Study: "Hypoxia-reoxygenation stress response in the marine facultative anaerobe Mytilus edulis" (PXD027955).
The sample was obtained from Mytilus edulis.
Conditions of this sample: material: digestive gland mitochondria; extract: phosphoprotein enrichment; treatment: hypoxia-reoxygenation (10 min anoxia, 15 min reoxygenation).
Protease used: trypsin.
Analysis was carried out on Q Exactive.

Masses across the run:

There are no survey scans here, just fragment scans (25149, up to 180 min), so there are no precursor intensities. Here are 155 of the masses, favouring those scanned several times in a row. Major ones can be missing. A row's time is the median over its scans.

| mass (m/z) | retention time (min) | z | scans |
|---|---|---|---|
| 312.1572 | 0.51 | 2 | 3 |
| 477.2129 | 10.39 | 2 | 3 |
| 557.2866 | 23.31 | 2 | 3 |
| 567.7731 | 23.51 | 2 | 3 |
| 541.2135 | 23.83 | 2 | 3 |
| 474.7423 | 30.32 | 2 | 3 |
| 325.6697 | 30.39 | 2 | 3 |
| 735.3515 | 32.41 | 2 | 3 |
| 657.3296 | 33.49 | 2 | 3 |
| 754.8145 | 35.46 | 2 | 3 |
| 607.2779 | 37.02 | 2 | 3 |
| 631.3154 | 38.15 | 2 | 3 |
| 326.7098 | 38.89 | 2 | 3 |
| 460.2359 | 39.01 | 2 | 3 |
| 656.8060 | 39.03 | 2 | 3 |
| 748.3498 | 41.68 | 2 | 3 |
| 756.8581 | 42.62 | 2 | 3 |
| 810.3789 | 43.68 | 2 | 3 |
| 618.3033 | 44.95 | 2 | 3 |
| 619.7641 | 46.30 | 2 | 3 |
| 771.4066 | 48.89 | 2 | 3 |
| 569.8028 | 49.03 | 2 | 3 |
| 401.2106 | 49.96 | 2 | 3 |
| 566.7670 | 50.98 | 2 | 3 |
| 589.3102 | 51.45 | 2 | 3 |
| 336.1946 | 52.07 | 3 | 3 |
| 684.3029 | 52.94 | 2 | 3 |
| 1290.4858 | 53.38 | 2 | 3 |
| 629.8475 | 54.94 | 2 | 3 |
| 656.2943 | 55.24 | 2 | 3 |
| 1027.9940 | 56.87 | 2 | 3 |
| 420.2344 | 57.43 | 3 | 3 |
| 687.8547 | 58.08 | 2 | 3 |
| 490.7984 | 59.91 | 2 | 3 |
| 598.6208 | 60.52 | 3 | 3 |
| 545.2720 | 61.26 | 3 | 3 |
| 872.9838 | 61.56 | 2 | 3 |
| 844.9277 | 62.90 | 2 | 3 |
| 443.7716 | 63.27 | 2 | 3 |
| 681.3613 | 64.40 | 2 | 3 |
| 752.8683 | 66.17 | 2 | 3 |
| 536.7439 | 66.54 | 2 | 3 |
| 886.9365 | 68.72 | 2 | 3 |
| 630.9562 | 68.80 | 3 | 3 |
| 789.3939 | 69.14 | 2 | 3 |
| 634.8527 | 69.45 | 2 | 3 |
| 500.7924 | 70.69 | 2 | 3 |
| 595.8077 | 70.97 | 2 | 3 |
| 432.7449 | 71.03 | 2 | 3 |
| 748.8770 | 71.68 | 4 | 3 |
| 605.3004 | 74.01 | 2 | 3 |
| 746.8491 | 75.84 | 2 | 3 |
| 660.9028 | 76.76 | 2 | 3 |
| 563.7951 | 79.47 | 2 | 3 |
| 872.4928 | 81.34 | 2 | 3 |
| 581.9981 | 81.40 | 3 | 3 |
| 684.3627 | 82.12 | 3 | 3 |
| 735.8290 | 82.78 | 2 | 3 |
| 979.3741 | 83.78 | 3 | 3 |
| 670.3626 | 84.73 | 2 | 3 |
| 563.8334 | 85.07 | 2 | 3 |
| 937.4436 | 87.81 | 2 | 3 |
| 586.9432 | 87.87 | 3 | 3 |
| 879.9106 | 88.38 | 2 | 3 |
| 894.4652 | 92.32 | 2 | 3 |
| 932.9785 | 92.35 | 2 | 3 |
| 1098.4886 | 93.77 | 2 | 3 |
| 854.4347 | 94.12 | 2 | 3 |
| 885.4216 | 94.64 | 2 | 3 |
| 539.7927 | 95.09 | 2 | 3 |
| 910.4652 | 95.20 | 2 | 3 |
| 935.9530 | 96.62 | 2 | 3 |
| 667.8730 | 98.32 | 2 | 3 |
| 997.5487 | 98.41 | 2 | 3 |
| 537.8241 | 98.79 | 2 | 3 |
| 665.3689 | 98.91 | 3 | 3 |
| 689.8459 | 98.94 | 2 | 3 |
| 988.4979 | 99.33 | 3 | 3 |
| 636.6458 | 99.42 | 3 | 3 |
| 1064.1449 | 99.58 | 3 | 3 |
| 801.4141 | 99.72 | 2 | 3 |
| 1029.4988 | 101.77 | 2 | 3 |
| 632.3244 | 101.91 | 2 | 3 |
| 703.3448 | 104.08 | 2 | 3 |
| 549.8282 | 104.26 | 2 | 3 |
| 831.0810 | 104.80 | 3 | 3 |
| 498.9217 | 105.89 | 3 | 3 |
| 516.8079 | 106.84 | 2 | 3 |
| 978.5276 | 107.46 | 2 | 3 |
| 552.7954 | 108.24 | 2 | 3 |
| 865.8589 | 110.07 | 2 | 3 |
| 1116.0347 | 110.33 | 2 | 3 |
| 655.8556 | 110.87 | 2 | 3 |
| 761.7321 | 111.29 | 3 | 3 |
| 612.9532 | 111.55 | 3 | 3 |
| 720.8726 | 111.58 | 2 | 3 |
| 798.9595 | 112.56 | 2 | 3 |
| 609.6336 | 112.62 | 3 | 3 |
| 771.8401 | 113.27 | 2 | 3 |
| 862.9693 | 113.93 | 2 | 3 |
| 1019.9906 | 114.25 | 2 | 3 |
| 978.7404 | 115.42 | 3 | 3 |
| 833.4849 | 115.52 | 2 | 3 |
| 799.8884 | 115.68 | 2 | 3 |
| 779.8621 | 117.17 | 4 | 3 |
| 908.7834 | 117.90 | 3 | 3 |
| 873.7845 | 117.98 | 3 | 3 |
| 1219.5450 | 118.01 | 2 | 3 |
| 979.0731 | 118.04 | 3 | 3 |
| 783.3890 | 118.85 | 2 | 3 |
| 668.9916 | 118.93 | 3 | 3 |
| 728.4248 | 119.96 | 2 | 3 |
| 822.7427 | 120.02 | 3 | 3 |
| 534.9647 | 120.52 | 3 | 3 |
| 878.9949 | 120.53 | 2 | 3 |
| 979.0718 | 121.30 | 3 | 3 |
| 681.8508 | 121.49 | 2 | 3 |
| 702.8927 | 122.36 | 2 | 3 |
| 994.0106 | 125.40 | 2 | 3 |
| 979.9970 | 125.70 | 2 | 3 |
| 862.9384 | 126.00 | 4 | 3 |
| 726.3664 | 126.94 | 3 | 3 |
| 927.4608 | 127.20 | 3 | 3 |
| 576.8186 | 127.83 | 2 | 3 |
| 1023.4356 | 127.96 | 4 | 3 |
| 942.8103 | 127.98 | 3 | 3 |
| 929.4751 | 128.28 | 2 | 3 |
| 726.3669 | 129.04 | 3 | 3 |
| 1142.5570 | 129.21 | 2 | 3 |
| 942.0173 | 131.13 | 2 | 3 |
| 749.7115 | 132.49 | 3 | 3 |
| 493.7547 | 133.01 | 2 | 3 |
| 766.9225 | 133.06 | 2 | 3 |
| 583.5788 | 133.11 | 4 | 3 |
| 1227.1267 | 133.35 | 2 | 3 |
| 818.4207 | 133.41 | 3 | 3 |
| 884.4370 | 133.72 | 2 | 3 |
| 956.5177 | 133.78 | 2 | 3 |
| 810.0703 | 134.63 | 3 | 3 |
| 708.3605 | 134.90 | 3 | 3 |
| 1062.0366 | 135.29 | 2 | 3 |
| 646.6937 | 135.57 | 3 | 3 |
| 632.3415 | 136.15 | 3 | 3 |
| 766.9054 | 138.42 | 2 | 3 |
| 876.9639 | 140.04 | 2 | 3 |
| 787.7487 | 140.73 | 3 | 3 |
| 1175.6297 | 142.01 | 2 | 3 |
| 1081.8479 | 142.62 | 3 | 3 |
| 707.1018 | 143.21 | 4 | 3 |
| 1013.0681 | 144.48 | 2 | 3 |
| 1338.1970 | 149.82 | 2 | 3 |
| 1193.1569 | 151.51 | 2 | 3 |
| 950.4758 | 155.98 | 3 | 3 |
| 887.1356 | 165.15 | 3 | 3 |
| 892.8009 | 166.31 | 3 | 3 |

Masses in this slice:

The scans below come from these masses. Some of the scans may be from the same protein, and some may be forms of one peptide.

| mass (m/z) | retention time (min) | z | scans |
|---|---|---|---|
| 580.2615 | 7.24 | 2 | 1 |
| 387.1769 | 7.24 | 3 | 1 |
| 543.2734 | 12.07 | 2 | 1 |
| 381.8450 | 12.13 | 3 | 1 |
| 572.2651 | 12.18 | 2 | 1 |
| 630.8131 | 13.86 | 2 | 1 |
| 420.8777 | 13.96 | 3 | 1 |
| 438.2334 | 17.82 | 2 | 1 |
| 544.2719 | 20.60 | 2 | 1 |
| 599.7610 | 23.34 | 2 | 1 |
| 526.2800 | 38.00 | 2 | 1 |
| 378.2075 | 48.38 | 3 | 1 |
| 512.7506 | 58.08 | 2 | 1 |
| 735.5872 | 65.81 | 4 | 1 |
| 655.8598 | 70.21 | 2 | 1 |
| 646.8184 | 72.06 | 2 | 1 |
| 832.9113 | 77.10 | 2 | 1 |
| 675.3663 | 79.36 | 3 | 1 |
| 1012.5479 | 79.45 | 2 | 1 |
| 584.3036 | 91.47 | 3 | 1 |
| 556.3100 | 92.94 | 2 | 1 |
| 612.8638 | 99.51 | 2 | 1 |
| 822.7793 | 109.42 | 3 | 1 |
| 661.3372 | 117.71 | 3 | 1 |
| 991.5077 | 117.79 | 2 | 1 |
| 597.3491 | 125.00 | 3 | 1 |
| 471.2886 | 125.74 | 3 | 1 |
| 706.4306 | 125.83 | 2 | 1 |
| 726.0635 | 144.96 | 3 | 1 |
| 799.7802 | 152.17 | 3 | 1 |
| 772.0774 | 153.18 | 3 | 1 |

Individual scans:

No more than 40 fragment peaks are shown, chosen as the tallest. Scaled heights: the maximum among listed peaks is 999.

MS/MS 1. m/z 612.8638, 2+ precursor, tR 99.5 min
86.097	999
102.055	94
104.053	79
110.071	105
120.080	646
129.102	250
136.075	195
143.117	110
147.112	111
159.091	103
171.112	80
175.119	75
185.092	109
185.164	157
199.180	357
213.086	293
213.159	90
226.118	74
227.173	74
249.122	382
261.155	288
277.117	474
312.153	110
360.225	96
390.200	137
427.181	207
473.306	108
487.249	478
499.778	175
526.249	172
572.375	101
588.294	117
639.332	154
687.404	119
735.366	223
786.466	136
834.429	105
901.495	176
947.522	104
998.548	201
Candidates:
1. ILPDVDVLVNK, 99%
Assigned peaks:
* 86.097 = Imm-L/I
* 199.180 = a2
* 261.155 = y2
* 129.102 = y1-H2O
* 427.181 = internal PDVD
* 998.548 = y9
* 901.495 = y8
* 499.778 = y9++
* 526.249 = internal PDVDV
* 639.332 = internal PDVDVL
* 786.466 = y7
* 687.404 = y6
* 147.112 = y1
* 312.153 = internal PDV
* 473.306 = y4
* 572.375 = y5
* 360.225 = y3
* 227.173 = b2
Apparently also in the isolation window: FELVFTPEGGK, 2+, precursor 612.32. Ions: b2 277.117, b3 390.200, y5 487.249, y6 588.294, y7 735.366, y8 834.429, y9 947.522

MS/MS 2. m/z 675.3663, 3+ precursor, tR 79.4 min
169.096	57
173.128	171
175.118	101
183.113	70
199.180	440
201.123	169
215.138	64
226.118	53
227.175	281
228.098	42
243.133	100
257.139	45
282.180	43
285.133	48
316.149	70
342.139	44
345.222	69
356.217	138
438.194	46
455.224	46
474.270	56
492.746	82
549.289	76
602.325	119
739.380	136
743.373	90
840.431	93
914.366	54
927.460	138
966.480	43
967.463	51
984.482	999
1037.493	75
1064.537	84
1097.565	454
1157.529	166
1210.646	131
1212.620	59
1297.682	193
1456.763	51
Candidates:
1. ILEVNGTSLIGSTHQEAVR, 99%
Assigned peaks:
* 984.482 = y9
* 1097.565 = y10
* 199.180 = a2
* 227.175 = b2
* 1297.682 = y12
* 173.128 = internal SL-CO
* 201.123 = internal SL
* 927.460 = y8
* 356.217 = b3
* 739.380 = y6
* 1210.646 = y11
* 602.325 = y5
* 175.118 = y1
* 243.133 = internal LE
* 840.431 = y7
* 492.746 = y9++
* 549.289 = y10++
* 183.113 = internal SL-H2O
* 345.222 = y3
* 215.138 = internal LE-CO
* 474.270 = y4
* 967.463 = y9-NH3
* 455.224 = y8-H2O++
* 966.480 = y9-H2O

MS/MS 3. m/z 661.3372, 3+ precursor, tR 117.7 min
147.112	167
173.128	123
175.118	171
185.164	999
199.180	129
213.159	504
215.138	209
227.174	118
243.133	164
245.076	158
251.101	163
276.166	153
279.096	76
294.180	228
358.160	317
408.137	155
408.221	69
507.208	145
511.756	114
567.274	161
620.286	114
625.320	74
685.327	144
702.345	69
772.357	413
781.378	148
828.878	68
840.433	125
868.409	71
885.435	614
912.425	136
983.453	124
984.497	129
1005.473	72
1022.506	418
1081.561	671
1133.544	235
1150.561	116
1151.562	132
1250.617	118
Candidates:
1. IVIEDYVQHLSNYNFK, 99%
Assigned peaks:
* 185.164 = a2
* 885.435 = y7
* 213.159 = b2
* 1022.506 = y8
* 772.357 = y6
* 358.160 = internal IED
* 1133.544 = y9-NH3
* 294.180 = y2
* 215.138 = internal IE-CO
* 147.112 = y1
* 243.133 = internal IE
* 251.101 = internal DY-CO
* 567.274 = y9-NH3++
* 245.076 = internal ED
* 408.137 = internal EDY
* 507.208 = internal EDYV
* 685.327 = y5
* 1151.562 = y9 iso1
* 1150.561 = y9
* 511.756 = y8++
* 279.096 = internal DY
* 625.320 = y10++
* 1005.473 = y8-NH3
* 868.409 = y7-NH3
* 408.221 = y3
* 828.878 = y13++

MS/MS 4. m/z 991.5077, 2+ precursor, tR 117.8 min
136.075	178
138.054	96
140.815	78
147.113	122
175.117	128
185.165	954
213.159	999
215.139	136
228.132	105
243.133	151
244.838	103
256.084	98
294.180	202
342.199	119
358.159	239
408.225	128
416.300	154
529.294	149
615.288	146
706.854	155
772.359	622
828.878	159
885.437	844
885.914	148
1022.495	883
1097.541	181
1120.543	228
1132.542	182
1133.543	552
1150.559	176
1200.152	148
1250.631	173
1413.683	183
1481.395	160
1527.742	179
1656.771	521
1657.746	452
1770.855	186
Same neutral mass as scan 3, at another charge and at about the same time. Shared peaks include scan 3's y1, y2, y3, y6, y7, y8, y9 and y13++.
Candidates:
1. IVIEDYVQHLSNYNFK, 99%
Assigned peaks:
* 213.159 = b2
* 185.165 = a2
* 1022.495 = y8
* 885.437 = y7
* 772.359 = y6
* 1133.543 = y9-NH3
* 1656.771 = y13
* 358.159 = internal IED
* 294.180 = y2
* 1132.542 = y9-H2O
* 1097.541 = b9
* 1527.742 = y12
* 136.075 = Imm-Y
* 1150.559 = y9
* 828.878 = y13++
* 706.854 = y11++
* 243.133 = internal IE
* 215.139 = internal IE-CO
* 408.225 = y3
* 147.113 = y1
* 342.199 = internal VIE
* 228.132 = internal VQ

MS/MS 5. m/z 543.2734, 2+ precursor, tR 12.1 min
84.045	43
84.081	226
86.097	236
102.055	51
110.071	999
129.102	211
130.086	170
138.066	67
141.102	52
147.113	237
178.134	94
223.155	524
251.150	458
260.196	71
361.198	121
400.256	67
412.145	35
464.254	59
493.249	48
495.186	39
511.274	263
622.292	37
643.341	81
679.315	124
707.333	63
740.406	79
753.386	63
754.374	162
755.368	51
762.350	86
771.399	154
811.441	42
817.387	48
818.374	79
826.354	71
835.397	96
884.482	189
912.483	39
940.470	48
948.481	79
Candidates:
1. HLQNEGM[+15.9949]IK, 99%
Assigned peaks:
* 110.071 = Imm-H
* 223.155 = a2
* 251.150 = b2
* 511.274 = p-CH4SO++
* 147.113 = y1
* 86.097 = Imm-L/I
* 84.081 = Imm-K-NH3
* 129.102 = y1-H2O
* 884.482 = y8-CH4SO
* 130.086 = y1-NH3
* 771.399 = y7-CH4SO
* 679.315 = b6
* 361.198 = b3-H2O
* 835.397 = y7
* 762.350 = b7-CH4SO
* 643.341 = y6-CH4SO
* 818.374 = y7-NH3
* 948.481 = y8
* 826.354 = b7
* 260.196 = y2
* 400.256 = y4-CH4SO
* 707.333 = y6
* 464.254 = y4
* 102.055 = Imm-E
* 817.387 = y7-H2O
* 493.249 = b4
* 84.045 = Imm-E-H2O
* 622.292 = b5

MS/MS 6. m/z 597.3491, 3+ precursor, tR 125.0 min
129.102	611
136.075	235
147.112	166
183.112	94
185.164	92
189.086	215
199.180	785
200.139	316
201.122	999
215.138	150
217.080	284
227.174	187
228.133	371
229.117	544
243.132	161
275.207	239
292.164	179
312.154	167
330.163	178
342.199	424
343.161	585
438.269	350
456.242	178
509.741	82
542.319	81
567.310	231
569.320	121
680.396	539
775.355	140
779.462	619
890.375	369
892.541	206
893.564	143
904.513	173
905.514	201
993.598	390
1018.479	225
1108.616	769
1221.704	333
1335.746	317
Candidates:
1. ILDINLDTIVLEYKK, 99%
Assigned peaks:
* 201.122 = internal LD-CO
* 199.180 = a2
* 1108.616 = y9
* 779.462 = y6
* 129.102 = y1-H2O
* 343.161 = internal DIN
* 229.117 = internal LD
* 680.396 = y5
* 342.199 = b3
* 993.598 = y8
* 228.133 = internal IN
* 438.269 = y3
* 1221.704 = y10
* 1335.746 = y11
* 200.139 = internal IN-CO
* 217.080 = internal DT
* 275.207 = y2
* 136.075 = Imm-Y
* 567.310 = y4
* 189.086 = internal DT-CO
* 892.541 = y7
* 227.174 = b2
* 292.164 = internal YK
* 330.163 = internal LDT
* 456.242 = internal LDIN
* 312.154 = internal LDT-H2O
* 147.112 = y1
* 243.132 = internal LE
* 215.138 = internal TI
* 569.320 = b5

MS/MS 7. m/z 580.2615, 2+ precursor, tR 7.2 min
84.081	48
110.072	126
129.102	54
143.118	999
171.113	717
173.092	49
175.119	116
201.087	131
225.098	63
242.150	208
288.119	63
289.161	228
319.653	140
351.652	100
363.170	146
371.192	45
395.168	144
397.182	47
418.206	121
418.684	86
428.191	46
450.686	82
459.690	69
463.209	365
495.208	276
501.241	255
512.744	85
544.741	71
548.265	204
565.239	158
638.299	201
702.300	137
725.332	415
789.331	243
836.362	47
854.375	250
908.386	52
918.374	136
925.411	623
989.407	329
Candidates:
1. AVAESHM[+15.9949]ENR, 99%
Assigned peaks:
* 143.118 = a2
* 171.113 = b2
* 925.411 = y8-CH4SO
* 725.332 = y6-CH4SO
* 463.209 = y8-CH4SO++
* 989.407 = y8
* 495.208 = y8++
* 501.241 = y4-CH4SO
* 854.375 = y7-CH4SO
* 789.331 = y6
* 289.161 = y2
* 242.150 = b3
* 548.265 = p-CH4SO++
* 638.299 = y5-CH4SO
* 565.239 = y4
* 363.170 = y6-CH4SO++
* 395.168 = y6++
* 319.653 = y5-CH4SO++
* 702.300 = y5
* 918.374 = y7
* 201.087 = internal AE
* 110.072 = Imm-H
* 418.206 = y3
* 175.119 = y1
* 351.652 = y5++
* 512.744 = y9-CH4SO++
* 450.686 = y7-H2O++
* 544.741 = y9++
* 459.690 = y7++
* 225.098 = internal SH
* 288.119 = internal AES
* 173.092 = internal AE-CO
* 371.192 = b4

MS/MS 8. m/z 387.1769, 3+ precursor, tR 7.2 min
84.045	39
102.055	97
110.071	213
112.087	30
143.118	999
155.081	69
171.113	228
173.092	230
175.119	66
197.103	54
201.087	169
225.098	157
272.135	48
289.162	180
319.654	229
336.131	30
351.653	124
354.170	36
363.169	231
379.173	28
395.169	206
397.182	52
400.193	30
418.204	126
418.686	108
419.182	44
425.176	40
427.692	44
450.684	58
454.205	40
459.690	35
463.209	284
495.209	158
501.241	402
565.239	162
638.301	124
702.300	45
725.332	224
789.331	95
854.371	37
Same neutral mass as scan 7, at another charge and at about the same time. Shared peaks include scan 7's y3, y4, y5, y5++, y6, y6++, y7++ and y8++.
Candidates:
1. AVAESHM[+15.9949]ENR, 99%
Assigned peaks:
* 143.118 = a2
* 501.241 = y4-CH4SO
* 463.209 = y8-CH4SO++
* 363.169 = y6-CH4SO++
* 173.092 = internal AE-CO
* 319.654 = y5-CH4SO++
* 171.113 = b2
* 725.332 = y6-CH4SO
* 110.071 = Imm-H
* 395.169 = y6++
* 289.162 = y2
* 201.087 = internal AE
* 565.239 = y4
* 495.209 = y8++
* 225.098 = internal SH
* 418.204 = y3
* 638.301 = y5-CH4SO
* 351.653 = y5++
* 102.055 = Imm-E
* 789.331 = y6
* 175.119 = y1
* 450.684 = y7-H2O++
* 197.103 = internal SH-CO
* 272.135 = y2-NH3
* 702.300 = y5
* 427.692 = y7-CH4SO++
* 425.176 = internal AESH
* 84.045 = Imm-E-H2O
* 854.371 = y7-CH4SO
* 459.690 = y7++
* 400.193 = y3-H2O
* 112.087 = Imm-R-NH3

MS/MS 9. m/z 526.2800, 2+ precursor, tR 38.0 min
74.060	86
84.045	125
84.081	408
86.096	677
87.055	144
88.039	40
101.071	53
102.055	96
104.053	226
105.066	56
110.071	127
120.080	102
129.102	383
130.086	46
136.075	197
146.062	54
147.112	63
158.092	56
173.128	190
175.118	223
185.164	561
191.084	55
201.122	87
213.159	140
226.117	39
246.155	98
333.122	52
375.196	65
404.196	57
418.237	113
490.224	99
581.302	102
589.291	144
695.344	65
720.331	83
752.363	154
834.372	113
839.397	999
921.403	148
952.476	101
Candidates:
1. VLSGNYGSVR, 99%
Assigned peaks:
* 839.397 = y8
* 86.096 = Imm-L/I
* 185.164 = a2
* 175.118 = y1
* 136.075 = Imm-Y
* 173.128 = internal LS-CO
* 752.363 = y7
* 87.055 = Imm-N
* 213.159 = b2
* 418.237 = y4
* 581.302 = y5
* 952.476 = y9
* 201.122 = internal LS
* 695.344 = y6
* 158.092 = y1-NH3

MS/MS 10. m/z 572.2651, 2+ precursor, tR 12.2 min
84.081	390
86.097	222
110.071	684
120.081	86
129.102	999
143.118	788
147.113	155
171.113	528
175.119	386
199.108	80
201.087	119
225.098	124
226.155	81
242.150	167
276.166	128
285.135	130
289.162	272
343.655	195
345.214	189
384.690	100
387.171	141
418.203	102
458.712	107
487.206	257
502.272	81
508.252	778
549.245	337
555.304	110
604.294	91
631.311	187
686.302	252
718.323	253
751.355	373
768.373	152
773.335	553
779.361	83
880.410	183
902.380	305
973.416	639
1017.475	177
Compared with scan 7, this peptide measures about 15.99 Da lighter. Shared peaks include scan 7's b2, b3, y1, y2 and y3. Shifted by that mass, divided by the ion's charge: that scan's y4 to 549.245, y5 to 686.302, y5++ to 343.655, y6 to 773.335, y6++ to 387.171.
Candidates:
1. AVAESHMENR, 99%
Assigned peaks:
* 143.118 = a2
* 110.071 = Imm-H
* 973.416 = y8
* 773.335 = y6
* 171.113 = b2
* 175.119 = y1
* 549.245 = y4
* 902.380 = y7
* 289.162 = y2
* 487.206 = y8++
* 686.302 = y5
* 343.655 = y5++
* 242.150 = b3
* 387.171 = y6++
* 225.098 = internal SH
* 201.087 = internal AE
* 418.203 = y3

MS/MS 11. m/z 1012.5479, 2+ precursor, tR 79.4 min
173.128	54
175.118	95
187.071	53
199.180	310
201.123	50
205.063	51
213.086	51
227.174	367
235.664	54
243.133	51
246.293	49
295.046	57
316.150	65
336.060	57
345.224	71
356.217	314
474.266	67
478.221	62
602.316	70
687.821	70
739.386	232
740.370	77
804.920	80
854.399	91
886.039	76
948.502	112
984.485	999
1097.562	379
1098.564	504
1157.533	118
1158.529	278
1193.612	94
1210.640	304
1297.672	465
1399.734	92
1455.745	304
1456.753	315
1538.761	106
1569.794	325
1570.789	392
The same neutral mass as scan 2, in a different charge state and at about the same time. Shared peaks include scan 2's y3, y4, y5, y6, y9, y10, y11 and y12.
Candidates:
1. ILEVNGTSLIGSTHQEAVR, 90%
Assigned peaks:
* 984.485 = y9
* 1098.564 = y10 iso1
* 1297.672 = y12
* 1570.789 = y15 iso1
* 1097.562 = y10
* 227.174 = b2
* 1569.794 = y15
* 1456.753 = y14 iso1
* 356.217 = b3
* 199.180 = a2
* 1210.640 = y11
* 1455.745 = y14
* 739.386 = y6
* 175.118 = y1
* 1193.612 = y11-NH3
* 345.224 = y3
* 602.316 = y5
* 474.266 = y4
* 173.128 = internal SL-CO
* 243.133 = internal LE
* 201.123 = internal SL

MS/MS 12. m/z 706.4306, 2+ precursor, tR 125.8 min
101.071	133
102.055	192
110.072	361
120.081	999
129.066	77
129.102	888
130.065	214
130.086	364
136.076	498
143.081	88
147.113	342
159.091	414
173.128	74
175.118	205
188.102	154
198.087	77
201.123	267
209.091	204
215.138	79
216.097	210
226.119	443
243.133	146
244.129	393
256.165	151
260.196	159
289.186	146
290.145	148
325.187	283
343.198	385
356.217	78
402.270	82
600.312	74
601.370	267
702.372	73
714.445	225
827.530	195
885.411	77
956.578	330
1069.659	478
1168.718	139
Candidates:
1. DKVLEILAQIAAK, 99%
Assigned peaks:
* 129.102 = y1-H2O
* 1069.659 = y10
* 226.119 = b2-H2O
* 244.129 = b2
* 343.198 = b3
* 130.086 = y1-NH3
* 147.113 = y1
* 956.578 = y9
* 325.187 = b3-H2O
* 601.370 = y6
* 201.123 = y2-NH3
* 714.445 = y7
* 827.530 = y8
* 102.055 = Imm-E
* 256.165 = internal IAA
* 243.133 = internal LE
* 289.186 = y3
* 1168.718 = y11
* 101.071 = Imm-Q
* 143.081 = internal AA
* 402.270 = y4
* 215.138 = internal LE-CO
* 356.217 = internal LEI

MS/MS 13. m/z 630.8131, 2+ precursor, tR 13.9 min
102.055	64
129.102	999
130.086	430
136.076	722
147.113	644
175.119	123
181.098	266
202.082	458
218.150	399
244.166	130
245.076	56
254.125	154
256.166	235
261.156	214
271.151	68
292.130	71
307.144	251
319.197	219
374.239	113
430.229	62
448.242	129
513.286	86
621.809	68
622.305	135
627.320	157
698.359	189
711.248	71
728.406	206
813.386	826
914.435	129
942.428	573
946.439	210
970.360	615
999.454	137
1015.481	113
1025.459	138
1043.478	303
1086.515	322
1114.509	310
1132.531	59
Candidates:
1. NRLENADETAK, 99%
Assigned peaks:
* 129.102 = y1-H2O
* 813.386 = b7
* 147.113 = y1
* 942.428 = b8
* 130.086 = y1-NH3
* 218.150 = y2
* 1086.515 = a10
* 1114.509 = b10
* 1043.478 = b9
* 319.197 = y3
* 698.359 = b6
* 627.320 = b5
* 254.125 = b2-NH3
* 1025.459 = b9-H2O
* 622.305 = p-NH3++
* 448.242 = y4
* 914.435 = a8
* 1015.481 = a9
* 271.151 = b2
* 621.809 = p-H2O++
* 102.055 = Imm-E
* 430.229 = y4-H2O
* 245.076 = internal DE

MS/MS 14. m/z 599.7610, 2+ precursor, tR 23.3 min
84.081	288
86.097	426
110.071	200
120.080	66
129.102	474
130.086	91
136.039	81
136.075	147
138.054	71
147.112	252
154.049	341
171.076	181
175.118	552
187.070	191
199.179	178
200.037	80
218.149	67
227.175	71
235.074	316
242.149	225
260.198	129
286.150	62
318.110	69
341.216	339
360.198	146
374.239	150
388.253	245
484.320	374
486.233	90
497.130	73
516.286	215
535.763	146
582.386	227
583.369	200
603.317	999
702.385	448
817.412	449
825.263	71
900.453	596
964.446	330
Candidates:
1. SM[+15.9949]M[+15.9949]DVSGVNAR, 99%
Assigned peaks:
* 603.317 = y6
* 900.453 = y9-CH4SO
* 175.118 = y1
* 817.412 = y8
* 702.385 = y7
* 964.446 = y9
* 235.074 = b2
* 516.286 = y5
* 171.076 = b2-CH4SO
* 360.198 = y3
* 497.130 = b4
* 318.110 = b3-CH4SO

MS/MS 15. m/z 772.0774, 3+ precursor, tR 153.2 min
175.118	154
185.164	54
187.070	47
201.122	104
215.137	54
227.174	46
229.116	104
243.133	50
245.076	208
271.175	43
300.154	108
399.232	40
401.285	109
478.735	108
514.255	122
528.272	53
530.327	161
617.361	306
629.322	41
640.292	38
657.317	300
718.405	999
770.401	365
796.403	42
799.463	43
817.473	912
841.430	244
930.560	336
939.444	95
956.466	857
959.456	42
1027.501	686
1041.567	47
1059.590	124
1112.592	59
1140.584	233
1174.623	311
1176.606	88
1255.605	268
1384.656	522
Candidates:
1. RLEEELADALDELVTSEILR, 99%
Assigned peaks:
* 718.405 = y6
* 817.473 = y7
* 956.466 = b8
* 1027.501 = b9
* 1384.656 = b12
* 770.401 = b6
* 930.560 = y8
* 1174.623 = y10
* 617.361 = y5
* 657.317 = b5
* 1255.605 = b11
* 841.430 = b7
* 1140.584 = b10
* 245.076 = internal DE
* 530.327 = y4
* 175.118 = y1
* 1059.590 = y9
* 514.255 = b9++
* 401.285 = y3
* 478.735 = b8++
* 300.154 = internal LAD
* 201.122 = internal VT
* 229.116 = internal LD
* 939.444 = b8-NH3
* 1112.592 = a10
* 215.137 = internal LE-CO
* 528.272 = b4
* 243.133 = internal LE
* 187.070 = internal AD
* 227.174 = internal IL
* 799.463 = y7-H2O
* 271.175 = y2-NH3
* 629.322 = a5
* 399.232 = b3
* 640.292 = b5-NH3

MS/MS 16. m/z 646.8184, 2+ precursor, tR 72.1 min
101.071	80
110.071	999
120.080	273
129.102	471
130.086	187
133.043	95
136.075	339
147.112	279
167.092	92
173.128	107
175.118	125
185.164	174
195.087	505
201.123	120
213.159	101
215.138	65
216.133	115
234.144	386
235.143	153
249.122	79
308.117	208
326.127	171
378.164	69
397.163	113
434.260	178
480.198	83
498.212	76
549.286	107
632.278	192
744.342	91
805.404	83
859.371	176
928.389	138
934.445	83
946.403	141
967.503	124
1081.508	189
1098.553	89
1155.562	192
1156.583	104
Candidates:
1. HGMATFVDSLSK, 99%
Assigned peaks:
* 110.071 = Imm-H
* 195.087 = b2
* 129.102 = y1-H2O
* 234.144 = y2
* 147.112 = y1
* 120.080 = Imm-F
* 308.117 = b3-H2O
* 1155.562 = y11
* 1081.508 = y10-NH3
* 130.086 = y1-NH3
* 434.260 = y4
* 859.371 = b8
* 326.127 = b3
* 946.403 = b9
* 928.389 = b9-H2O
* 967.503 = y9
* 201.123 = internal SL
* 216.133 = y2-H2O
* 397.163 = b4
* 549.286 = y5
* 173.128 = internal SL-CO
* 167.092 = a2
* 744.342 = b7
* 1098.553 = y10
* 480.198 = b5-H2O
* 249.122 = internal TF
* 498.212 = b5

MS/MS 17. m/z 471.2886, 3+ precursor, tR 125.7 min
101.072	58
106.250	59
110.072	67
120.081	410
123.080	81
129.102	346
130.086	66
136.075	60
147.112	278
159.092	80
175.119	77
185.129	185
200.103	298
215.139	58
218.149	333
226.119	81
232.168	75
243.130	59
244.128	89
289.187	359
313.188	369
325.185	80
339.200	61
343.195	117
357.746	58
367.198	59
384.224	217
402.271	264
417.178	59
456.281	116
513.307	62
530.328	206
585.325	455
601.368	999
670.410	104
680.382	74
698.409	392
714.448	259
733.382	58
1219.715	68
Same neutral mass as scan 12, in a different charge state and at about the same time. Shared peaks include that scan's b2, b3, y1, y3, y4, y6 and y7.
Candidates:
1. DKVLEILAQIAAK, 99%
Assigned peaks:
* 601.368 = y6
* 585.325 = b5
* 698.409 = b6
* 313.188 = internal LAQ
* 289.187 = y3
* 129.102 = y1-H2O
* 218.149 = y2
* 200.103 = internal AQ
* 147.112 = y1
* 402.271 = y4
* 714.448 = y7
* 384.224 = internal AQIA
* 530.328 = y5
* 185.129 = internal LA
* 343.195 = b3
* 456.281 = b4
* 670.410 = a6
* 244.128 = b2
* 226.119 = b2-H2O
* 325.185 = b3-H2O
* 130.086 = y1-NH3
* 513.307 = y5-NH3
* 101.072 = Imm-Q

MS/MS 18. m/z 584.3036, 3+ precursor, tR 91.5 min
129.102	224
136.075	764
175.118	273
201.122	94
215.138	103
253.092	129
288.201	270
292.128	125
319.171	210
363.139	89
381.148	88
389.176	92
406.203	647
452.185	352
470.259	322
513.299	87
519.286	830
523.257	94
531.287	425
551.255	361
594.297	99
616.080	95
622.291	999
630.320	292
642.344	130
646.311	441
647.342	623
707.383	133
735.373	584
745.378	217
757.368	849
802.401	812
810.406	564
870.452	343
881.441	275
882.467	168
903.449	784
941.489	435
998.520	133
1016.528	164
Candidates:
1. HDQAVALLTGVDNEIR, 99%
Assigned peaks:
* 622.291 = b6
* 802.401 = y7
* 903.449 = y8
* 735.373 = b7
* 646.311 = y5
* 531.287 = y4
* 551.255 = b5
* 452.185 = b4
* 175.118 = y1
* 288.201 = y2
* 745.378 = y6
* 1016.528 = y9
* 707.383 = a7
* 998.520 = y9-H2O
* 253.092 = b2
* 215.138 = internal LT
* 594.297 = a6
* 523.257 = a5
* 363.139 = b3-H2O
* 381.148 = b3
Apparently also in the isolation window: KLEAAEDIAYQLSGSR, 3+, precursor 584.30. Ions: y3 319.171, y4 406.203, b5 513.299, y5 519.286, b6 642.344, y6 647.342, b7 757.368, y7 810.406, b8 870.452, y8 881.441, b9 941.489

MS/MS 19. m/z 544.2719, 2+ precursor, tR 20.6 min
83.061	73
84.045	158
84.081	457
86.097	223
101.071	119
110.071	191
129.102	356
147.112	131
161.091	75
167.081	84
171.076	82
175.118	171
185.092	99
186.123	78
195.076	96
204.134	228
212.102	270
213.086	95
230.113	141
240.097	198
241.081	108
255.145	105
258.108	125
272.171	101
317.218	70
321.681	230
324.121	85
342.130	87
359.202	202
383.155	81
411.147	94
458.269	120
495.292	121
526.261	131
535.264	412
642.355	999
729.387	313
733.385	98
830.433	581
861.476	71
Candidates:
1. QETSPSVSPR, 99%
Assigned peaks:
* 642.355 = y6
* 830.433 = y8
* 535.264 = p-H2O++
* 729.387 = y7
* 321.681 = y6++
* 359.202 = y3
* 240.097 = b2-H2O
* 175.118 = y1
* 84.045 = Imm-E-H2O
* 230.113 = a2
* 258.108 = b2
* 458.269 = y4
* 101.071 = a1
* 241.081 = b2-NH3
* 255.145 = y2-NH3
* 272.171 = y2
* 185.092 = internal SP
* 342.130 = b3-NH3
* 167.081 = internal SP-H2O

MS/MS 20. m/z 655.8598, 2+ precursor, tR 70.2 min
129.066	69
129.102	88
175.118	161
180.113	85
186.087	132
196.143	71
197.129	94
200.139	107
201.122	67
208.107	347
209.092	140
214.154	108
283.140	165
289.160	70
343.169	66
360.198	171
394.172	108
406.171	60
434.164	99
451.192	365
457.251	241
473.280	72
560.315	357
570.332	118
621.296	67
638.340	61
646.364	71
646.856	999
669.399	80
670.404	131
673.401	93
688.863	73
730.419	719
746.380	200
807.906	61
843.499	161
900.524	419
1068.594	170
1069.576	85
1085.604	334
Candidates:
1. QPGQGLGISIAGGR, 99%
Assigned peaks:
* 646.856 = p-H2O++
* 730.419 = y8
* 900.524 = y10
* 451.192 = b5-NH3
* 560.315 = y6
* 208.107 = b2-H2O
* 1085.604 = y12
* 360.198 = y4
* 283.140 = b3
* 843.499 = y9
* 175.118 = y1
* 209.092 = b2-NH3
* 186.087 = internal GQ
* 394.172 = b4-NH3
* 673.401 = y7
* 473.280 = y5
* 289.160 = y3
* 129.066 = internal AG
* 201.122 = internal IS
* 621.296 = b7-NH3
* 343.169 = y4-NH3

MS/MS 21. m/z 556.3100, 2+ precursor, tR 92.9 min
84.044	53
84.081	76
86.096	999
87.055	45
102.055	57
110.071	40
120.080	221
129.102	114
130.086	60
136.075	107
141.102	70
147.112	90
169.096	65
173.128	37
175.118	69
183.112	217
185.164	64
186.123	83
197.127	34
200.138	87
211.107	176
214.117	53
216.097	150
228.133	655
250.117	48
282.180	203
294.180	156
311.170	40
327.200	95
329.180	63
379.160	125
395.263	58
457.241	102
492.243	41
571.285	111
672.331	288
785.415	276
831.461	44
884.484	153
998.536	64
Candidates:
1. LNVLTNYFK, 99%
Assigned peaks:
* 86.096 = Imm-L/I
* 228.133 = b2
* 672.331 = y5
* 785.415 = y6
* 120.080 = Imm-F
* 211.107 = b2-NH3
* 294.180 = y2
* 884.484 = y7
* 216.097 = internal TN
* 379.160 = internal TNY
* 129.102 = y1-H2O
* 571.285 = y4
* 136.075 = Imm-Y
* 457.241 = y3
* 327.200 = b3
* 147.112 = y1
* 200.138 = a2
* 186.123 = internal NV-CO
* 84.081 = Imm-K-NH3
* 329.180 = internal LTN
* 130.086 = y1-NH3
* 214.117 = internal NV
* 87.055 = Imm-N
* 492.243 = internal LTNY
* 311.170 = internal LTN-H2O

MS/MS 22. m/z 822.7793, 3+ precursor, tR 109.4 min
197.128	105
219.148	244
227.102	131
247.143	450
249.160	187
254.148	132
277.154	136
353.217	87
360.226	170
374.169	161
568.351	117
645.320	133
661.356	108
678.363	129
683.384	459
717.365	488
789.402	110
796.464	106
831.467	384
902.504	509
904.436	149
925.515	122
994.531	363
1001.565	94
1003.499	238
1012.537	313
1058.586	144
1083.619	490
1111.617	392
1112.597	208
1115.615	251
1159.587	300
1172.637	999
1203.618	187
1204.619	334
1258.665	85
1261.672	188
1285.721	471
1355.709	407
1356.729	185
Candidates:
1. RQLGIDLESVPVGVVDNSELAQK, 99%
Assigned peaks:
* 683.384 = b6
* 1355.709 = y13
* 1111.617 = b10
* 994.531 = b9-H2O
* 1012.537 = b9
* 1159.587 = y11
* 1003.499 = y9
* 904.436 = y8
* 254.148 = internal PVG
* 678.363 = y13++
* 925.515 = b8
* 568.351 = b5
* 789.402 = y7
* 796.464 = b7
* 353.217 = internal VPVG
* 1258.665 = y12

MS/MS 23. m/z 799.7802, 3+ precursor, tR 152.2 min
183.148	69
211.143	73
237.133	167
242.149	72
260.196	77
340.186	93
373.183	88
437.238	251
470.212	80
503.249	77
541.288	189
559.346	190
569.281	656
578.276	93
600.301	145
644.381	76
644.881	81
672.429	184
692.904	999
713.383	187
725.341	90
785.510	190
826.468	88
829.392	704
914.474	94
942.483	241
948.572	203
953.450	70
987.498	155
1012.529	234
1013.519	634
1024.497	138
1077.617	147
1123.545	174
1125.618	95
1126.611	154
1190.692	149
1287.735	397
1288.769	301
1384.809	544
Candidates:
1. VHANFPYIAPPLEYILGELLK, 99%
Assigned peaks:
* 692.904 = y12++
* 829.392 = b7
* 569.281 = b5
* 1013.519 = b9
* 1384.809 = y12
* 1287.735 = y11
* 437.238 = internal PPLE
* 942.483 = b8
* 948.572 = y8
* 559.346 = y5
* 785.510 = y7
* 541.288 = a5
* 713.383 = internal PPLEYI
* 672.429 = y6
* 237.133 = b2
* 1190.692 = y10
* 1077.617 = y9
* 600.301 = internal PPLEY
* 340.186 = internal PLE
* 644.881 = y11++ iso1
* 470.212 = internal HANF
* 260.196 = y2
* 503.249 = internal PLEY
* 644.381 = y11++
* 211.143 = internal PL
* 183.148 = internal PL-CO

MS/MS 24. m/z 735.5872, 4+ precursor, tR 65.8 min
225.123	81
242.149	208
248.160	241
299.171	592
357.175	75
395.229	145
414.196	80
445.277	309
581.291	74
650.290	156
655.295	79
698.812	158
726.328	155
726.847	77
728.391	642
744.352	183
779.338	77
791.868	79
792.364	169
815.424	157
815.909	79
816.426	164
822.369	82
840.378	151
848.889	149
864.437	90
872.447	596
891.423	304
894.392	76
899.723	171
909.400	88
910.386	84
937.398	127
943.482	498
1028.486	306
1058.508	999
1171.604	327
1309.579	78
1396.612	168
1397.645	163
Candidates:
1. LQDNEDDKGNINSVSSGHHFYGEFTK as its M+1 isotope, 85%
Assigned peaks:
* 1028.486 = y8
* 891.423 = y7
* 248.160 = y2
* 242.149 = b2
* 744.352 = y6
* 899.723 = y24+++
* 792.364 = y14++ iso1
* 1396.612 = y12
* 698.812 = y12++
* 840.378 = y15-NH3++
* 848.889 = y15++
* 395.229 = y3
* 225.123 = b2-NH3
* 655.295 = y11++
* 791.868 = y14++
* 1309.579 = y11
* 357.175 = b3
* 581.291 = y5

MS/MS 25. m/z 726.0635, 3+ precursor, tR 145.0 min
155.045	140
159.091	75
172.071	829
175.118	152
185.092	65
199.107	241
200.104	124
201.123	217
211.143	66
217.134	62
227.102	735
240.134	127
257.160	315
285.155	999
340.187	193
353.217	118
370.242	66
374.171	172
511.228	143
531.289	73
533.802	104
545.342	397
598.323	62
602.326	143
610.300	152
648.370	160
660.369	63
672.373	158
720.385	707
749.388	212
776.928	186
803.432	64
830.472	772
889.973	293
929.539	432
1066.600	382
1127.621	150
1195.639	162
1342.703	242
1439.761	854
Candidates:
1. GNLIPEIPFEHVGIDSLLGR, 99%
Assigned peaks:
* 285.155 = b3
* 1439.761 = y13
* 172.071 = b2
* 830.472 = y8
* 227.102 = internal PE
* 720.385 = y13++
* 929.539 = y9
* 545.342 = y5
* 1066.600 = y10
* 257.160 = a3
* 889.973 = y16++
* 1342.703 = y12
* 199.107 = internal PE-CO
* 201.123 = internal SL
* 340.187 = internal IPE
* 776.928 = y14++
* 374.171 = internal PFE
* 1195.639 = y11
* 610.300 = internal PFEHV
* 175.118 = y1
* 511.228 = internal PFEH
* 155.045 = b2-NH3
* 533.802 = y10++
* 211.143 = internal IP
* 660.369 = y6
* 598.323 = y11++

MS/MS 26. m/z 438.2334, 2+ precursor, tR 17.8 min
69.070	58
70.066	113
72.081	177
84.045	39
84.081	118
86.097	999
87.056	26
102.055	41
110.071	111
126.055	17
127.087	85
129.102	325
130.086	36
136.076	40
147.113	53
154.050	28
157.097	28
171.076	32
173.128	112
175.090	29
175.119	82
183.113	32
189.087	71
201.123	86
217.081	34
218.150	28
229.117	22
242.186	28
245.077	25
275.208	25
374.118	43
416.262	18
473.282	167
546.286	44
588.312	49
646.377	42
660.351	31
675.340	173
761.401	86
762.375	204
Candidates:
1. ISSDGAVAR, 99%
Assigned peaks:
* 86.097 = Imm-L/I
* 762.375 = y8
* 72.081 = Imm-V
* 675.340 = y7
* 473.282 = y5
* 173.128 = a2
* 201.123 = b2
* 175.119 = y1
* 588.312 = y6
* 183.113 = b2-H2O
* 416.262 = y4

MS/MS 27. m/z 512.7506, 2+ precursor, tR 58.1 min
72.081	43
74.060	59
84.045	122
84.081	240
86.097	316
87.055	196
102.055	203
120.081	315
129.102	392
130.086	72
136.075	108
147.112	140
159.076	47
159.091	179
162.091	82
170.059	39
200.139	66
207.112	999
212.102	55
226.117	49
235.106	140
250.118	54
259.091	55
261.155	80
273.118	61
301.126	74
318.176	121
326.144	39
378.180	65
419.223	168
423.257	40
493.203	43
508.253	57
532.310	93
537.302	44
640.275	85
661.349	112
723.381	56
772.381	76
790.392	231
Candidates:
1. SFEELTGNK, 99%
Assigned peaks:
* 207.112 = a2
* 129.102 = y1-H2O
* 86.097 = Imm-L/I
* 120.081 = Imm-F
* 84.081 = Imm-K-NH3
* 790.392 = y7
* 102.055 = Imm-E
* 87.055 = Imm-N
* 419.223 = y4
* 235.106 = b2
* 147.112 = y1
* 84.045 = Imm-E-H2O
* 318.176 = y3
* 661.349 = y6
* 532.310 = y5
* 261.155 = y2
* 772.381 = y7-H2O
* 130.086 = y1-NH3
* 273.118 = internal TGN
* 74.060 = Imm-T
* 259.091 = internal EE
* 159.076 = internal TG

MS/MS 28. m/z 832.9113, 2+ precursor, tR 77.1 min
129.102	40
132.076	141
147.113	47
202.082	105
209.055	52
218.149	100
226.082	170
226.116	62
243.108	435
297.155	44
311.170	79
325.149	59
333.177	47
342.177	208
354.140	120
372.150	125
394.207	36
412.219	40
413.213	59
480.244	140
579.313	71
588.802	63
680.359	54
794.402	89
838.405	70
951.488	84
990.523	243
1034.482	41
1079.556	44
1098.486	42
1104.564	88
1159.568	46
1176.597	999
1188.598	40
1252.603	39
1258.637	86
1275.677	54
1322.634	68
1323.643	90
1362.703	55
Candidates:
1. NSTSVPQLNSEFVSR, 99%
Assigned peaks:
* 1176.597 = y10
* 372.150 = b4-H2O
* 202.082 = b2
* 1258.637 = y11-NH3
* 951.488 = y8
* 838.405 = y7
* 588.802 = y10++
* 1362.703 = y12
* 1275.677 = y11
* 1159.568 = y10-NH3
* 1079.556 = y9
* 412.219 = internal SVPQ
Apparently also in the isolation window: NQVAM[+15.9949]NPVNTVFDAK, 2+, precursor 832.41. Ions: y1 147.113, y2 218.149, b2 243.108, y3 333.177, b3 342.177, b4 413.213, y4 480.244, y5 579.313, y6 680.359, y7 794.402, y9 990.523, y10 1104.564, y12 1322.634

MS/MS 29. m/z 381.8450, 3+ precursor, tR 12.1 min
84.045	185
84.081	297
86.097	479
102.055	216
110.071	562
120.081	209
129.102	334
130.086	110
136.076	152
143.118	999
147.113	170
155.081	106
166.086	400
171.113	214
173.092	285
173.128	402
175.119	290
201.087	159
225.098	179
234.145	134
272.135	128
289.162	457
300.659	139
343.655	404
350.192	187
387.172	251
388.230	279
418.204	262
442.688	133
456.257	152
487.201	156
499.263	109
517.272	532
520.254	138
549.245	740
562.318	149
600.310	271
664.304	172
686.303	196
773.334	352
Same neutral mass as scan 10, at another charge and at about the same time. The peaks in common include that scan's y1, y2, y3, y4, y5, y5++, y6 and y6++.
Candidates:
1. AVAESHMENR, 99%
Assigned peaks:
* 143.118 = a2
* 549.245 = y4
* 110.071 = Imm-H
* 289.162 = y2
* 343.655 = y5++
* 773.334 = y6
* 175.119 = y1
* 173.092 = internal AE-CO
* 418.204 = y3
* 387.172 = y6++
* 102.055 = Imm-E
* 171.113 = b2
* 686.303 = y5
* 84.045 = Imm-E-H2O
* 225.098 = internal SH
* 201.087 = internal AE
* 442.688 = y7-H2O++
* 272.135 = y2-NH3

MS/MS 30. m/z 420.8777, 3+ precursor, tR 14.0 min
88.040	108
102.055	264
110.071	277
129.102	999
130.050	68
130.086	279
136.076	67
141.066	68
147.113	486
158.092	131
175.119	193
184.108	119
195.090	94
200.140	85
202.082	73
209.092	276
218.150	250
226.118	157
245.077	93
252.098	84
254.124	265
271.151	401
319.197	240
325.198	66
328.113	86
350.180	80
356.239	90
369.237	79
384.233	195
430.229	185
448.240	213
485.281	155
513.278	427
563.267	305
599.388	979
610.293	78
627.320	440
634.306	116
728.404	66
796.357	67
Same neutral mass as scan 13, at another charge and at about the same time. The peaks in common include that scan's b2, b5, y1, y2, y3 and y4.
Candidates:
1. NRLENADETAK, 99%
Assigned peaks:
* 129.102 = y1-H2O
* 147.113 = y1
* 627.320 = b5
* 513.278 = b4
* 271.151 = b2
* 563.267 = y5
* 130.086 = y1-NH3
* 254.124 = b2-NH3
* 102.055 = Imm-E
* 218.150 = y2
* 319.197 = y3
* 448.240 = y4
* 384.233 = b3
* 430.229 = y4-H2O
* 485.281 = a4
* 184.108 = b3-NH3++
* 634.306 = y6
* 88.040 = Imm-D
* 245.077 = internal DE
* 356.239 = a3
* 200.140 = y2-H2O
* 610.293 = b5-NH3
* 796.357 = b7-NH3

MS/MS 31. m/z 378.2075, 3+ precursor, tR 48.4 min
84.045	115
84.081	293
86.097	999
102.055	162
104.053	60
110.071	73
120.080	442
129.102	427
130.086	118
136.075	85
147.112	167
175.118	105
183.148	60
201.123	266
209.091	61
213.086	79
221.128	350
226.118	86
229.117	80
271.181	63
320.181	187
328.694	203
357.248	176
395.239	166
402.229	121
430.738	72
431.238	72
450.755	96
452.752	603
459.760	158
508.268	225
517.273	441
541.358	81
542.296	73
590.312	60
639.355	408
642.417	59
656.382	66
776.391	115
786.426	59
Candidates:
1. VETFPLRRD, 85%
Assigned peaks:
* 86.097 = Imm-L/I
* 452.752 = y7++
* 120.080 = Imm-F
* 517.273 = y8++
* 639.355 = y5-NH3
* 201.123 = a2
* 508.268 = y8-H2O++
* 328.694 = y5++
* 320.181 = y5-NH3++
* 102.055 = Imm-E
* 402.229 = y6++
* 84.045 = Imm-E-H2O
* 229.117 = b2
* 656.382 = y5
* 786.426 = y6-NH3

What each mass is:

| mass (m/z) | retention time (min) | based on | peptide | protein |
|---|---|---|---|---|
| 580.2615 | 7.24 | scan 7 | AVAESHM[+15.9949]ENR | Protein-serine/threonine kinase (A0A8S3US23) |
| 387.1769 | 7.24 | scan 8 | AVAESHM[+15.9949]ENR | Protein-serine/threonine kinase (A0A8S3US23) |
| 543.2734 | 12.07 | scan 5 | HLQNEGM[+15.9949]IK | Protein-serine/threonine kinase (A0A8S3US23) |
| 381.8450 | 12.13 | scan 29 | AVAESHMENR | Protein-serine/threonine kinase (A0A8S3US23) |
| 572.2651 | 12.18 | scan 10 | AVAESHMENR | Protein-serine/threonine kinase (A0A8S3US23) |
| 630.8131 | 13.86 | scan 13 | NRLENADETAK | Uncharacterized protein (A0A8S3QH57) |
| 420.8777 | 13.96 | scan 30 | NRLENADETAK | Uncharacterized protein (A0A8S3QH57) |
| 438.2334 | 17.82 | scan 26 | ISSDGAVAR | SCRIB (A0A8S3Q6B9) |
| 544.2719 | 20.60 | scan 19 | QETSPSVSPR | SCRIB (A0A8S3Q6B9) |
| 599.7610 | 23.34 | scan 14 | SM[+15.9949]M[+15.9949]DVSGVNAR | Uncharacterized protein (A0A8S3QH57) |
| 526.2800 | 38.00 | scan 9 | VLSGNYGSVR | GPAT1_2 (A0A8S3TXP2) |
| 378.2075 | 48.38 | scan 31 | VETFPLRRD | Proteasome subunit beta (A0A8S3QZD1) |
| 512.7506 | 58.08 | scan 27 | SFEELTGNK | prostaglandin-endoperoxide synthase (A0A8S3Q8R8) |
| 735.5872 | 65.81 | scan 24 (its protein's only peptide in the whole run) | LQDNEDDKGNINSVSSGHHFYGEFTK as its M+1 isotope | Apextrin C-terminal domain-containing protein (A0A8S3VM88) (rests on one peptide) |
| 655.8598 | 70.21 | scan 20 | QPGQGLGISIAGGR | SCRIB (A0A8S3Q6B9) |
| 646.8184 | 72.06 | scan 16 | HGMATFVDSLSK | prostaglandin-endoperoxide synthase (A0A8S3Q8R8) |
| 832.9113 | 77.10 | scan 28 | NSTSVPQLNSEFVSR | Uncharacterized protein (A0A8S3QHA3) |
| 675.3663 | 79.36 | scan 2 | ILEVNGTSLIGSTHQEAVR | SCRIB (A0A8S3Q6B9) |
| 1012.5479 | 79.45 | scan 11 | ILEVNGTSLIGSTHQEAVR | SCRIB (A0A8S3Q6B9) |
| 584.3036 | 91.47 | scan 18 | HDQAVALLTGVDNEIR | SCRIB (A0A8S3Q6B9) |
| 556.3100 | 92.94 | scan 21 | LNVLTNYFK | Uncharacterized protein (A0A8S3QH57) |
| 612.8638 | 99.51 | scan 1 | ILPDVDVLVNK | prostaglandin-endoperoxide synthase (A0A8S3Q8R8) |
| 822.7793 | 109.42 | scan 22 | RQLGIDLESVPVGVVDNSELAQK | Large ribosomal subunit protein mL44 (A0A8S3UUI2) |
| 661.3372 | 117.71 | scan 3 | IVIEDYVQHLSNYNFK | prostaglandin-endoperoxide synthase (A0A8S3Q8R8) |
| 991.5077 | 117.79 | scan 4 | IVIEDYVQHLSNYNFK | prostaglandin-endoperoxide synthase (A0A8S3Q8R8) |
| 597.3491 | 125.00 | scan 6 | ILDINLDTIVLEYKK | Uncharacterized protein (A0A8S3QHA3) |
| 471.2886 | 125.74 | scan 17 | DKVLEILAQIAAK | SCRIB (A0A8S3Q6B9) |
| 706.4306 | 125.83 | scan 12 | DKVLEILAQIAAK | SCRIB (A0A8S3Q6B9) |
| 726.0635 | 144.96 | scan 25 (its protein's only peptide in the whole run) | GNLIPEIPFEHVGIDSLLGR | Protein phosphatase 1K, mitochondrial (A0A8S3SPF8) (rests on one peptide) |
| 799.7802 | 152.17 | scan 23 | VHANFPYIAPPLEYILGELLK | Protein-serine/threonine kinase (A0A8S3US23) |
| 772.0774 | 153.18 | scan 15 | RLEEELADALDELVTSEILR | GPAT1_2 (A0A8S3TXP2) |

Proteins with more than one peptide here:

- Scans 1, 3, 4, 16 and 27: 4 peptides of prostaglandin-endoperoxide synthase (MEDL_6265, A0A8S3Q8R8). These scans cover residues 183-193, 329-344, 403-414 and 462-470 of its 585 residues.
- Scans 2, 11, 12, 17, 18, 19, 20 and 26: 6 peptides of SCRIB (MEDL_5101, A0A8S3Q6B9). These scans cover residues 610-622, 654-667, 788-803, 926-935, 1158-1166 and 1176-1194 of its 1751 residues.
- Scans 5, 7, 8, 10, 23 and 29: 3 peptides of Protein-serine/threonine kinase (MEDL_60338, A0A8S3US23). These scans cover residues 175-183, 254-274 and 279-288 of its 308 residues.
- Scans 6 and 28: 2 peptides of Uncharacterized protein (MEDL_8996, A0A8S3QHA3). These scans cover residues 96-110 and 327-341 of its 350 residues.
- Scans 9 and 15: 2 peptides of GPAT1_2 (MEDL_51170, A0A8S3TXP2). These scans cover residues 166-175 and 368-387 of its 464 residues.
- Scans 13, 14, 21 and 30: 3 peptides of Uncharacterized protein (MEDL_9578, A0A8S3QH57). These scans cover residues 147-157, 214-222 and 244-254 of its 501 residues.